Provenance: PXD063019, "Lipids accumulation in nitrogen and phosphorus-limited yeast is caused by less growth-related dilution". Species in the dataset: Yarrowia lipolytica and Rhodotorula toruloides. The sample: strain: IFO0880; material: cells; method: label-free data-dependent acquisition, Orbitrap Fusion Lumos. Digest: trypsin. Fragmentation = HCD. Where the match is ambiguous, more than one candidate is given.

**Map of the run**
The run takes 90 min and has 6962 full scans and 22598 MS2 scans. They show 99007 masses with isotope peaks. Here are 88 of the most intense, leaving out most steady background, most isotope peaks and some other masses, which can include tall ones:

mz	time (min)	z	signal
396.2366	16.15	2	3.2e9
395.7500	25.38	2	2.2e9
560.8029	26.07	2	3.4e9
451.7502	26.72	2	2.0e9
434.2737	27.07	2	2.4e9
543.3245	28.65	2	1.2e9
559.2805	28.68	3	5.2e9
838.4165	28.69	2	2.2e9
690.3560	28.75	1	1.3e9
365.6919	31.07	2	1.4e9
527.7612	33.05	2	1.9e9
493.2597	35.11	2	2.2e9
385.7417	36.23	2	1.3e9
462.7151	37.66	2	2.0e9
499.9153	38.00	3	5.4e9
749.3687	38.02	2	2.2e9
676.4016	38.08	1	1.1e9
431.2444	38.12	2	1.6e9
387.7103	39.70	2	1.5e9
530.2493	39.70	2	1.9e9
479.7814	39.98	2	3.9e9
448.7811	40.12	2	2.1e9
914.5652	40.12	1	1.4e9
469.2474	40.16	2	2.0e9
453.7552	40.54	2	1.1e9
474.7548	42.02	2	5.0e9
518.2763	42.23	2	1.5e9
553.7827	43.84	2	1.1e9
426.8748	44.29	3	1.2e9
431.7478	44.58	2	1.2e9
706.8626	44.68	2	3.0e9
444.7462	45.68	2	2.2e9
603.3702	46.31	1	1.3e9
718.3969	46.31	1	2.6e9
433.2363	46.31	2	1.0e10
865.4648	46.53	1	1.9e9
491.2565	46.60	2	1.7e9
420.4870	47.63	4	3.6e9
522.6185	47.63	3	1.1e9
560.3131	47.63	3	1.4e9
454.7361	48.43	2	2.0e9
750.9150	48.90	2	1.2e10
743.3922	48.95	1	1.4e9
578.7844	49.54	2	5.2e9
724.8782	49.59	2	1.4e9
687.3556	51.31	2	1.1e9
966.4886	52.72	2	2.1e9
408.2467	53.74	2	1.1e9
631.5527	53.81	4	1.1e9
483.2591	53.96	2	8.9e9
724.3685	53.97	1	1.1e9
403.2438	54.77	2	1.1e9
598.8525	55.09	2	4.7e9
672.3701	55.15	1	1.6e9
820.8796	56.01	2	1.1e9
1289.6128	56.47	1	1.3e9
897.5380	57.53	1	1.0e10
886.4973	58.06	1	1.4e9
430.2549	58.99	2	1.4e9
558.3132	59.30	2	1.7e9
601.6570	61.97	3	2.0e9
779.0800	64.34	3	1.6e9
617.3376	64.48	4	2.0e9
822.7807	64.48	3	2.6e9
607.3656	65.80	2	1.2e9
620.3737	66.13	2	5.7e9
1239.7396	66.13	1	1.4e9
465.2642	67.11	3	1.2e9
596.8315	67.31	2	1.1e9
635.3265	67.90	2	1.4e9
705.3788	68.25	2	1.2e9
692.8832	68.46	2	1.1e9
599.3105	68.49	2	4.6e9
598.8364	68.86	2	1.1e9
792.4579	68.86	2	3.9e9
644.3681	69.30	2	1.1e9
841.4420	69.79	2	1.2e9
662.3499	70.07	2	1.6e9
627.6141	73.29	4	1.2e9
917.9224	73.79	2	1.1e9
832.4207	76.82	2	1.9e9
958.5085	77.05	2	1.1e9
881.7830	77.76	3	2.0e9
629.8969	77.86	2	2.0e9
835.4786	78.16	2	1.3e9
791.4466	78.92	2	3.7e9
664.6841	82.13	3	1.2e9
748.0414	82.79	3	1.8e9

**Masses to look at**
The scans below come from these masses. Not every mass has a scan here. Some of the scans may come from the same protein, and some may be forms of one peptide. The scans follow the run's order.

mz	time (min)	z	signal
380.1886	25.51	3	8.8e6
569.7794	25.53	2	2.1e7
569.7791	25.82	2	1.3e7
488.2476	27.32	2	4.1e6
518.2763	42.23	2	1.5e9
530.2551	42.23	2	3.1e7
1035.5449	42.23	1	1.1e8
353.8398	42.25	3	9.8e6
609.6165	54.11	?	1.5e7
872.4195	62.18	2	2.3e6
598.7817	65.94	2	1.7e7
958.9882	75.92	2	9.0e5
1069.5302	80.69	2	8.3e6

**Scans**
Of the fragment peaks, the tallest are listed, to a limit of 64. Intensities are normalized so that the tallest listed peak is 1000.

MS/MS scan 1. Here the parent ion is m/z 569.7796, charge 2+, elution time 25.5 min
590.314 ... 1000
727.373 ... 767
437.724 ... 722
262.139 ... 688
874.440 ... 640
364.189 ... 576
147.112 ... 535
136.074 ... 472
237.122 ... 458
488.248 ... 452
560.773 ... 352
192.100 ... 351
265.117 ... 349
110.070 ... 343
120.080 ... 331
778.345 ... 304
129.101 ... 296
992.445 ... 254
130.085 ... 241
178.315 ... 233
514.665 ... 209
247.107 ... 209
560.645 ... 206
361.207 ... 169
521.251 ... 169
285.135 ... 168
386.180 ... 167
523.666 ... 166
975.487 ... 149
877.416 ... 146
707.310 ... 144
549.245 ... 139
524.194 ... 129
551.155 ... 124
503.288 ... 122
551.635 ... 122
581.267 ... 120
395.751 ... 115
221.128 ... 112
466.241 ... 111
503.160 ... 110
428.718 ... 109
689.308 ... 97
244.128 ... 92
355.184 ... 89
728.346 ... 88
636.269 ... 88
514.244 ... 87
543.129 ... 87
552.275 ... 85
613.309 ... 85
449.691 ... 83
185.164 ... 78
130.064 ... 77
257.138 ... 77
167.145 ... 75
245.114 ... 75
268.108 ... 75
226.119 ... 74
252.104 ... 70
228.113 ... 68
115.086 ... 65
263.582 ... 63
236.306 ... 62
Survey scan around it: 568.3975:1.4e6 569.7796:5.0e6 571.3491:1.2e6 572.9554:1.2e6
Ions assigned: 147.112 is y1 +K, 262.139 is y2 +D, 361.207 is y3 +V, 590.314 is y6 +SAA, 727.373 is y7 +H, 364.189 is y7^2+, 874.440 is y8 +F, 437.724 is y8^2+, 975.487 is y9 +T, 488.248 is y9^2+, 265.117 is b2 +YT, 549.245 is b4 +FH, 636.269 is b5 +S, 707.310 is b6 +A, 778.345 is b7 +A, 877.416 is b8 +V, 992.445 is b9 +D, 129.101 is y1-18, 130.085 is y1-17, 244.128 is y2-18, 245.114 is y2-17, 355.184 is y7-18^2+, 428.718 is y8-18^2+, 247.107 is b2-18, 689.308 is b6-18, 237.122 is a2, 521.251 is a4, 560.773 is precursor-18^2+, 257.138 is internal FH-28, 285.135 is internal FH, 386.180 is internal TFH, 110.070 is H immonium, 120.080 is F immonium, 136.074 is Y immonium
Leading candidate: YTFHSAAVDK 99%

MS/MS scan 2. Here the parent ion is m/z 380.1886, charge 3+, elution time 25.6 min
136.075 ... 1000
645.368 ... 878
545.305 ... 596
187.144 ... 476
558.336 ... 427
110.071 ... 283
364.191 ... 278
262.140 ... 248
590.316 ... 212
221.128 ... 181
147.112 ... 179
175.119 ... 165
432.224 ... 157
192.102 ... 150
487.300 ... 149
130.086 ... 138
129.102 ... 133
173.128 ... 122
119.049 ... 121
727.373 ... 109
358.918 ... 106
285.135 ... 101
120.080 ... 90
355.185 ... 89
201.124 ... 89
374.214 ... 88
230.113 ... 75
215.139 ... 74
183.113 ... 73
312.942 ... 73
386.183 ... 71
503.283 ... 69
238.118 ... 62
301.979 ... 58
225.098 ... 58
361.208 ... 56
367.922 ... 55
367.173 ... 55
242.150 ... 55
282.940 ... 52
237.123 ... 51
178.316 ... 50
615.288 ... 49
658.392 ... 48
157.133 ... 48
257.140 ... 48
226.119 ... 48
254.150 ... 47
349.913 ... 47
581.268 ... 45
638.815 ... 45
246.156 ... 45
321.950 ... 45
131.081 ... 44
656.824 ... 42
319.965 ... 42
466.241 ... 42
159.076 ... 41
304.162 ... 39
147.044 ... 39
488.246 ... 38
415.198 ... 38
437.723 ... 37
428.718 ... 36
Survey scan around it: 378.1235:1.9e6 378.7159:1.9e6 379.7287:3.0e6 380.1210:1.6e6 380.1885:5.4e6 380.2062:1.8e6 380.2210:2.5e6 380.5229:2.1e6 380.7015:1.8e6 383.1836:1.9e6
Same neutral mass as scan 1, in a different charge state and at about the same time. Recurring here: that scan's y1, y2, y3, y6, y7, y7^2+, y8^2+ and y9^2+.
Ions assigned: 147.112 is y1 +K, 262.140 is y2 +D, 361.208 is y3 +V, 503.283 is y5 +AA, 590.316 is y6 +S, 727.373 is y7 +H, 364.191 is y7^2+, 437.723 is y8^2+ +F, 488.246 is y9^2+ +T, 129.102 is y1-18, 130.086 is y1-17, 355.185 is y7-18^2+, 428.718 is y8-18^2+, 237.123 is a2, 230.113 is internal SAA, 242.150 is internal AAV, 367.173 is internal HSAA, 386.183 is internal TFH, 110.071 is H immonium, 120.080 is F immonium, 136.075 is Y immonium
Leading candidate: YTFHSAAVDK 99%

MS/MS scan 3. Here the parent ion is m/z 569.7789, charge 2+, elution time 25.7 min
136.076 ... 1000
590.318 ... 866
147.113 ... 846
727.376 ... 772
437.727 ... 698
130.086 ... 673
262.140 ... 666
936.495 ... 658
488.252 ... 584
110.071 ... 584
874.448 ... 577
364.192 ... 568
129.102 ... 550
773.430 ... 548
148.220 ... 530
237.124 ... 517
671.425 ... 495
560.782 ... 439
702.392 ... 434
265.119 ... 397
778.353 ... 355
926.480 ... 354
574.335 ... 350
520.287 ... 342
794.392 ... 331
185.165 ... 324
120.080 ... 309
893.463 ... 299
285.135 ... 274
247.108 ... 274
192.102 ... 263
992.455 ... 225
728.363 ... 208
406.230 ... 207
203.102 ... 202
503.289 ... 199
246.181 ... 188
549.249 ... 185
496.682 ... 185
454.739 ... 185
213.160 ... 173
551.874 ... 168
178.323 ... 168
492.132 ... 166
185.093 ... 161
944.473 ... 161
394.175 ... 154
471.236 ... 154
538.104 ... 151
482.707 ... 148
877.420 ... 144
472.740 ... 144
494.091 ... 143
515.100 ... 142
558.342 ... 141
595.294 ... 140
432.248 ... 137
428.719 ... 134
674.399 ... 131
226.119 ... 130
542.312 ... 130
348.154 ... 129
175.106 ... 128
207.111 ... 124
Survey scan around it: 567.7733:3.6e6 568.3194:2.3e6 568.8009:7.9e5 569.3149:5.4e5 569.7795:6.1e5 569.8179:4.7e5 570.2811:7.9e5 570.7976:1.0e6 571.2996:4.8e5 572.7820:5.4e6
The same neutral mass as scan 2, at another charge and at about the same time. Recurring here: scan 2's y1, y2, y5, y6, y7, y7^2+, y8^2+ and y9^2+.
Ions assigned: 147.113 is y1 +K, 262.140 is y2 +D, 432.248 is y4 +AV, 503.289 is y5 +A, 590.318 is y6 +S, 727.376 is y7 +H, 364.192 is y7^2+, 874.448 is y8 +F, 437.727 is y8^2+, 488.252 is y9^2+ +T, 265.119 is b2 +YT, 549.249 is b4 +FH, 778.353 is b7 +SAA, 877.420 is b8 +V, 992.455 is b9 +D, 129.102 is y1-18, 130.086 is y1-17, 428.719 is y8-18^2+, 247.108 is b2-18, 394.175 is b3-18, 237.124 is a2, 560.782 is precursor-18^2+, 285.135 is internal FH, 110.071 is H immonium, 120.080 is F immonium, 136.076 is Y immonium
Leading candidate: YTFHSAAVDK 99%

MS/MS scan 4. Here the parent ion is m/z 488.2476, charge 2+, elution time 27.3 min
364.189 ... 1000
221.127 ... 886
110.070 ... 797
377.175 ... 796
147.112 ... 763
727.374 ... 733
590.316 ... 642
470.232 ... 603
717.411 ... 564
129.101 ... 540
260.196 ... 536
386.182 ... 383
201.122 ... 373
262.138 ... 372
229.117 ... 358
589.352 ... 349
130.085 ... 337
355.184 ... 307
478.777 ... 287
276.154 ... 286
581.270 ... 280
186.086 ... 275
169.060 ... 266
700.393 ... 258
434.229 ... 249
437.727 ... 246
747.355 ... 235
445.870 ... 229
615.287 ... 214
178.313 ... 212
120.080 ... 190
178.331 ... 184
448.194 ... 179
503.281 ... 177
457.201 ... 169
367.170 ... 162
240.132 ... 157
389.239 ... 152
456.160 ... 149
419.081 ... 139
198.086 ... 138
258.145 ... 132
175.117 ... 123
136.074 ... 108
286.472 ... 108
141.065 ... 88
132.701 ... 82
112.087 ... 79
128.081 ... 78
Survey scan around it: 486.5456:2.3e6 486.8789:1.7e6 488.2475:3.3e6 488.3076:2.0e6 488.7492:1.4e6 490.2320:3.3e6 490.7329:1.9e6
Compared with scan 3, this peptide measures about 163.06 Da lighter. Recurring here: scan 3's y1, y2, y5, y6, y7, y7^2+ and y8^2+. Shifted by that mass: that scan's b4 to 386.182 (b3 here), b7 to 615.287 (b6 here).
Ions assigned: 147.112 is y1 +K, 262.138 is y2 +D, 503.281 is y5 +AAV, 590.316 is y6 +S, 727.374 is y7 +H, 364.189 is y7^2+, 437.727 is y8^2+ +F, 386.182 is b3 +TFH, 615.287 is b6 +SAA, 129.101 is y1-18, 130.085 is y1-17, 355.184 is y7-18^2+, 221.127 is a2, 367.170 is internal HSAA, 110.070 is H immonium, 120.080 is F immonium
Leading candidate: TFHSAAVDK 99%

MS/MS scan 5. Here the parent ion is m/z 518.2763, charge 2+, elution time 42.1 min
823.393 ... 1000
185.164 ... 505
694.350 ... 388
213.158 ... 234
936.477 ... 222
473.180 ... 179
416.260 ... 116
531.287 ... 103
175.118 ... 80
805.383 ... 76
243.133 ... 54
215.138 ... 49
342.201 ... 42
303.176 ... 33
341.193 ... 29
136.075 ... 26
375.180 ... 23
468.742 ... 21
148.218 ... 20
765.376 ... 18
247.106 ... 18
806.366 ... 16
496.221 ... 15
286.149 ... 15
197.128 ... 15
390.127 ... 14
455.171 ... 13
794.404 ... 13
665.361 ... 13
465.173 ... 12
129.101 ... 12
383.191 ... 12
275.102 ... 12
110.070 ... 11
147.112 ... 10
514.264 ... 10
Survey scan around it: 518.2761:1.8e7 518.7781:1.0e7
Ions assigned: 175.118 is y1 +R, 303.176 is y2 +Q, 416.260 is y3 +L, 531.287 is y4 +D, 694.350 is y5 +Y, 823.393 is y6 +E, 936.477 is y7 +L, 468.742 is y7^2+, 213.158 is b2 +VL, 342.201 is b3 +E, 286.149 is y2-17, 514.264 is y4-17, 805.383 is y6-18, 806.366 is y6-17, 185.164 is a2, 215.138 is internal LE-28, 243.133 is internal LE, 136.075 is Y immonium
Leading candidate: VLEYDLQR 99%

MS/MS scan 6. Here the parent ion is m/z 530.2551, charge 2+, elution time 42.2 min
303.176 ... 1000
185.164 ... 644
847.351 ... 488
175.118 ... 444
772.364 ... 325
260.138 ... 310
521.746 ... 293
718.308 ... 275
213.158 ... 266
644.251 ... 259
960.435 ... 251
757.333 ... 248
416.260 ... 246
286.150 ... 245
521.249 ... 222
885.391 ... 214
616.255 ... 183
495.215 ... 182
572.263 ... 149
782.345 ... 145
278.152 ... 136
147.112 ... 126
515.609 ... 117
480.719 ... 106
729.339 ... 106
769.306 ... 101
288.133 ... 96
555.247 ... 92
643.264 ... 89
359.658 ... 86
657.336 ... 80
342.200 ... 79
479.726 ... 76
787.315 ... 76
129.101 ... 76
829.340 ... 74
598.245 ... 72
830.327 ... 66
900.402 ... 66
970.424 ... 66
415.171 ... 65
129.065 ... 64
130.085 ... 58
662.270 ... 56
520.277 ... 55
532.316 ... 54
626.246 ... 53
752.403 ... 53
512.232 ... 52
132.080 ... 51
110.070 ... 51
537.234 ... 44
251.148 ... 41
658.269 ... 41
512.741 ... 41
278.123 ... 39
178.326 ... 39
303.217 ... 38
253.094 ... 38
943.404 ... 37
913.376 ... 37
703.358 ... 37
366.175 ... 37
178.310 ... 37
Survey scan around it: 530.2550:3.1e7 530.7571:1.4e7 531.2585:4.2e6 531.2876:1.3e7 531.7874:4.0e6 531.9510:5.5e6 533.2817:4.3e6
Against scan 5, the neutral mass is about 23.96 Da heavier. Shared peaks include that scan's b2, b3, y1, y2 and y3. Shifted by that mass, divided by the ion's charge: that scan's y4 to 555.247, y5 to 718.308, y6 to 847.351, y7 to 960.435, y7^2+ to 480.719.
Ions assigned: 175.118 is y1 +R, 303.176 is y2 +Q, 416.260 is y3 +L, 555.247 is y4 +D[Cation:Al], 278.123 is y4^2+, 718.308 is y5 +Y, 359.658 is y5^2+, 847.351 is y6 +E, 960.435 is y7 +L, 480.719 is y7^2+, 213.158 is b2 +VL, 342.200 is b3 +E, 644.251 is b5 +YD[Cation:Al], 757.333 is b6 +L, 885.391 is b7 +Q, 286.150 is y2-17, 537.234 is y4-18, 829.340 is y6-18, 830.327 is y6-17, 415.171 is y6-18^2+, 943.404 is y7-17, 626.246 is b5-18, 185.164 is a2, 616.255 is a5, 729.339 is a6, 521.249 is precursor-18^2+, 521.746 is precursor-17^2+
Leading candidate: VLEYDLQR + an aluminium ion in place of three protons (+23.958 Da) (site open) 90%

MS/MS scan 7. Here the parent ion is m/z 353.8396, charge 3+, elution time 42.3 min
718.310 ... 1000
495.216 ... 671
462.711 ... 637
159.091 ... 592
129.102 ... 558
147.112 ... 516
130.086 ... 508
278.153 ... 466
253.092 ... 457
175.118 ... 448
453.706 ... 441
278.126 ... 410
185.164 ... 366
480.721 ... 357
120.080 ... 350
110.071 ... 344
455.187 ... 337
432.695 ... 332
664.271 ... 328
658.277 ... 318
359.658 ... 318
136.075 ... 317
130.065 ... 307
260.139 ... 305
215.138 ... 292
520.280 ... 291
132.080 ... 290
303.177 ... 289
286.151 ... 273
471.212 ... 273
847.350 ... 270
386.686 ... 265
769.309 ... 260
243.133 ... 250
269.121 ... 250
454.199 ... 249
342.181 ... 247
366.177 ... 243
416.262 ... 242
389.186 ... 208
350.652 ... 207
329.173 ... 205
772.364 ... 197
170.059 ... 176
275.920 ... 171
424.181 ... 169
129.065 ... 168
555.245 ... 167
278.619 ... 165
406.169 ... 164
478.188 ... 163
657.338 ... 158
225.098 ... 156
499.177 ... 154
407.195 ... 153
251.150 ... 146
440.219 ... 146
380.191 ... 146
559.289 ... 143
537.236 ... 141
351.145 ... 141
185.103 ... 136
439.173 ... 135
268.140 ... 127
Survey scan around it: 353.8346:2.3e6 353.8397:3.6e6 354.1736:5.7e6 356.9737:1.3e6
Same neutral mass as scan 6, in a different charge state and at about the same time. Shared peaks include that scan's y2, y3, y4, y4^2+, y5, y5^2+, y6 and y7^2+.
Ions assigned: 175.118 is y1 +R, 303.177 is y2 +Q, 416.262 is y3 +L, 555.245 is y4 +D[Cation:Al], 278.126 is y4^2+, 718.310 is y5 +Y, 359.658 is y5^2+, 847.350 is y6 +E, 424.181 is y6^2+, 480.721 is y7^2+ +L, 286.151 is y2-17, 537.236 is y4-18, 269.121 is y4-18^2+, 350.652 is y5-18^2+, 351.145 is y5-17^2+, 185.164 is a2, 136.075 is Y immonium
Leading candidate: VLEYDLQR + an aluminium ion in place of three protons (+23.958 Da) (site open) 90%

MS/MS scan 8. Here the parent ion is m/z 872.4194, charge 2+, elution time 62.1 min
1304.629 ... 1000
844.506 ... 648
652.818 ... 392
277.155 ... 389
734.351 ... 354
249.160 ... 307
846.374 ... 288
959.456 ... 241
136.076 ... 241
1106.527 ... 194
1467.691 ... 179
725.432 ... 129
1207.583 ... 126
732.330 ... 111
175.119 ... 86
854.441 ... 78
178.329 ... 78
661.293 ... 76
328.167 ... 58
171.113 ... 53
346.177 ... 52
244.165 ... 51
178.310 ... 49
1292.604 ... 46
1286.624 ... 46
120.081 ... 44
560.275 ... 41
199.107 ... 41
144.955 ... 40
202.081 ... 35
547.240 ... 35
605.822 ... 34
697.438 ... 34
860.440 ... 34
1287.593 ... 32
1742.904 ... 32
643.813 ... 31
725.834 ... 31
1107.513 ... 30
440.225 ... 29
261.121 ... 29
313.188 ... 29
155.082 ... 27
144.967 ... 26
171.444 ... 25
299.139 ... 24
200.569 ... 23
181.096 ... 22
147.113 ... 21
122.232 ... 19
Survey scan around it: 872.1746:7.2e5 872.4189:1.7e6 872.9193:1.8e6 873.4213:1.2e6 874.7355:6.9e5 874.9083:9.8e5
Ions assigned: 175.119 is y1 +R, 661.293 is y5, 732.330 is y6 +A, 846.374 is y7 +N, 959.456 is y8 +I, 1106.527 is y9 +F, 1207.583 is y10 +T, 1304.629 is y11 +P, 652.818 is y11^2+, 1467.691 is y12 +Y, 734.351 is y12^2+, 277.155 is b2 +IY, 440.225 is b3 +Y, 1286.624 is y11-18, 1287.593 is y11-17, 643.813 is y11-18^2+, 725.834 is y12-17^2+, 249.160 is a2, 171.113 is internal PT-28, 181.096 is internal PT-18, 199.107 is internal PT, 328.167 is internal PTF-18, 346.177 is internal PTF, 120.081 is F immonium, 136.076 is Y immonium
Leading candidate: IYYPTFINANQEDR 99%

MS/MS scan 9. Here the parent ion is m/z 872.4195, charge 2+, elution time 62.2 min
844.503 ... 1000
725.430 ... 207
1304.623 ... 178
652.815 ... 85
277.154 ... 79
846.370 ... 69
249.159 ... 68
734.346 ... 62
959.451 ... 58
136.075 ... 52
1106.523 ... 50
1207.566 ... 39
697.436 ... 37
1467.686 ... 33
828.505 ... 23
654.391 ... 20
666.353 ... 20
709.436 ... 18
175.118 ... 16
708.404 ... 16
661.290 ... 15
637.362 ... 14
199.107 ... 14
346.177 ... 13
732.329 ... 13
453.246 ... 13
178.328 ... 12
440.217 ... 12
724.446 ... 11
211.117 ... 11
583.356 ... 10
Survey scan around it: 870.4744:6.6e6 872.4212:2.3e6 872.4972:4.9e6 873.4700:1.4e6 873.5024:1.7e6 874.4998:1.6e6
The same precursor as scan 8 and at about the same time. The peaks in common include that scan's y7, y8, y9, y10, y11, y11^2+, y12 and y12^2+.
Ions assigned: 175.118 is y1 +R, 661.290 is y5, 732.329 is y6 +A, 846.370 is y7 +N, 959.451 is y8 +I, 1106.523 is y9 +F, 1207.566 is y10 +T, 1304.623 is y11 +P, 652.815 is y11^2+, 1467.686 is y12 +Y, 734.346 is y12^2+, 277.154 is b2 +IY, 440.217 is b3 +Y, 249.159 is a2, 346.177 is internal PTF, 136.075 is Y immonium
Leading candidate: IYYPTFINANQEDR 99%

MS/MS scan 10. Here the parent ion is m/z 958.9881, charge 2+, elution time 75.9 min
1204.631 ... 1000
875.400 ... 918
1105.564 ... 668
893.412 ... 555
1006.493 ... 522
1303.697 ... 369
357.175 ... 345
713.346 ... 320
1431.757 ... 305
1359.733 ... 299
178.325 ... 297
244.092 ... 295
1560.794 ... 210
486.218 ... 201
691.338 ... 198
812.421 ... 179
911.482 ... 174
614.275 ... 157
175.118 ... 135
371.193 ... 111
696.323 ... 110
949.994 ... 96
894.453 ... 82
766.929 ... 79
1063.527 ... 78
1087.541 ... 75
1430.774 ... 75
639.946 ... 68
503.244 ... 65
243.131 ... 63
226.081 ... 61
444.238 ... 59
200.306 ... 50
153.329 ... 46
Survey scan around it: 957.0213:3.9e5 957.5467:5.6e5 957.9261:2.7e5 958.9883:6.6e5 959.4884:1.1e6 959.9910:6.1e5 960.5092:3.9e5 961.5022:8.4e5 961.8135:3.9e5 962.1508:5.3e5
Ions assigned: 175.118 is y1 +R, 691.338 is y6, 893.412 is y7 +W[Oxidation], 1006.493 is y8 +L, 1105.564 is y9 +V, 1204.631 is y10 +V, 1303.697 is y11 +V, 1431.757 is y12 +Q, 1560.794 is y13 +E, 244.092 is b2 +NE, 357.175 is b3 +L, 486.218 is b4 +E, 614.275 is b5 +Q, 713.346 is b6 +V, 812.421 is b7 +V, 911.482 is b8 +V, 875.400 is y7-18, 1087.541 is y9-18, 226.081 is b2-18, 696.323 is b6-17, 894.453 is b8-17, 949.994 is precursor-18^2+, 243.131 is internal EL, 371.193 is internal LEQ
Leading candidate: NELEQVVVLW[Oxidation]TANTER 90%

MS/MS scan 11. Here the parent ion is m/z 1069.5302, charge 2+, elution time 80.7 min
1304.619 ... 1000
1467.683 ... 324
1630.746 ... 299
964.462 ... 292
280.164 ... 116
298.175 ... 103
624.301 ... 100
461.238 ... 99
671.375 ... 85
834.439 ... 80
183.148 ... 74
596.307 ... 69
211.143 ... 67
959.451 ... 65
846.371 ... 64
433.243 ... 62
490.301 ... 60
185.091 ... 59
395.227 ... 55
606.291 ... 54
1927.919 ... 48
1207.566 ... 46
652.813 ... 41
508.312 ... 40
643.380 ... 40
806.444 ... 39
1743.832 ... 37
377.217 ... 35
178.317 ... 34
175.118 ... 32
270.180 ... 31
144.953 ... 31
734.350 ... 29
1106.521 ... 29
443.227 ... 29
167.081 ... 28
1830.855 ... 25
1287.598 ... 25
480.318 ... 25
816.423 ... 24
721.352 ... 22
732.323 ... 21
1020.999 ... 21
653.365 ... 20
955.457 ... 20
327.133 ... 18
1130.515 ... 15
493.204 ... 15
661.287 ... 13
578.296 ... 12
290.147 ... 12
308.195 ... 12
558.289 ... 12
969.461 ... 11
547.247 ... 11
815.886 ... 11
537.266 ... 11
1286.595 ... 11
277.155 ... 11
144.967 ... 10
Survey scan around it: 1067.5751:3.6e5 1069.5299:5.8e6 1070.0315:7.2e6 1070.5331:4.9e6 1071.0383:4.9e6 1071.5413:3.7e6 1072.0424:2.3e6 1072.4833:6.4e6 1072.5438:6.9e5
Relative to scan 9, this peptide measures about 394.22 Da heavier. Shared peaks include that scan's y7, y8, y9, y10, y11, y11^2+, y12 and y12^2+. Moved by the same mass: that scan's b2 to 671.375 (b6 here), b3 to 834.439 (b7 here).
Ions assigned: 175.118 is y1 +R, 290.147 is y2 +D, 547.247 is y4 +QE, 661.287 is y5 +N, 732.323 is y6 +A, 846.371 is y7 +N, 959.451 is y8 +I, 1106.521 is y9 +F, 1207.566 is y10 +T, 1304.619 is y11 +P, 652.813 is y11^2+, 1467.683 is y12 +Y, 734.350 is y12^2+, 1630.746 is y13 +Y, 815.886 is y13^2+, 1743.832 is y14 +I, 1830.855 is y15 +S, 1927.919 is y16 +P, 964.462 is y16^2+, 1020.999 is y17^2+ +L, 211.143 is b2 +PL, 308.195 is b3 +P, 395.227 is b4 +S, 508.312 is b5 +I, 671.375 is b6 +Y, 834.439 is b7 +Y, 1286.595 is y11-18, 1287.598 is y11-17, 955.457 is y16-18^2+, 377.217 is b4-18, 490.301 is b5-18, 653.365 is b6-18, 816.423 is b7-18, 183.148 is a2, 480.318 is a5, 643.380 is a6, 806.444 is a7, 167.081 is internal PS-18, 185.091 is internal PS, 277.155 is internal IY, 280.164 is internal LPS-18, 298.175 is internal LPS, 327.133 is internal YY, 461.238 is internal PSIY, 537.266 is internal IYYP, 624.301 is internal PSIYY, 721.352 is internal PSIYYP
Leading candidate: PLPSIYYPTFINANQEDR 99%

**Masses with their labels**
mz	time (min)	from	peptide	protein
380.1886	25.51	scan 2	YTFHSAAVDK	Inositol-3-phosphate synthase (A0A0K3CS79)
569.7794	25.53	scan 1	YTFHSAAVDK	Inositol-3-phosphate synthase (A0A0K3CS79)
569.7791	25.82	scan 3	YTFHSAAVDK	Inositol-3-phosphate synthase (A0A0K3CS79)
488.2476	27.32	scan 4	TFHSAAVDK	Inositol-3-phosphate synthase (A0A0K3CS79)
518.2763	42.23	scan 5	VLEYDLQR	Inositol-3-phosphate synthase (A0A0K3CS79)
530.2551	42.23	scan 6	VLEYDLQR + an aluminium ion in place of three protons (+23.958 Da) (site open)	Inositol-3-phosphate synthase (A0A0K3CS79)
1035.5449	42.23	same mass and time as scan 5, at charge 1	VLEYDLQR	Inositol-3-phosphate synthase (A0A0K3CS79)
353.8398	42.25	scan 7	VLEYDLQR + an aluminium ion in place of three protons (+23.958 Da) (site open)	Inositol-3-phosphate synthase (A0A0K3CS79)
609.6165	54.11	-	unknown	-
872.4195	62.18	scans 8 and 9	IYYPTFINANQEDR	Inositol-3-phosphate synthase (A0A0K3CS79)
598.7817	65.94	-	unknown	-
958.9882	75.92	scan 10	NELEQVVVLW[Oxidation]TANTER	Inositol-3-phosphate synthase (A0A0K3CS79)
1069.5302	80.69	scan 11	PLPSIYYPTFINANQEDR	Inositol-3-phosphate synthase (A0A0K3CS79)

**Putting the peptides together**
- Scans 1, 2, 3, 4, 5, 6, 7, 8, 9, 10 and 11: 6 peptides of Inositol-3-phosphate synthase (FGENESH: predicted gene_12.62, A0A0K3CS79). These scans cover residues 77-86, 213-220, 231-248 and 276-291 of its 588 residues.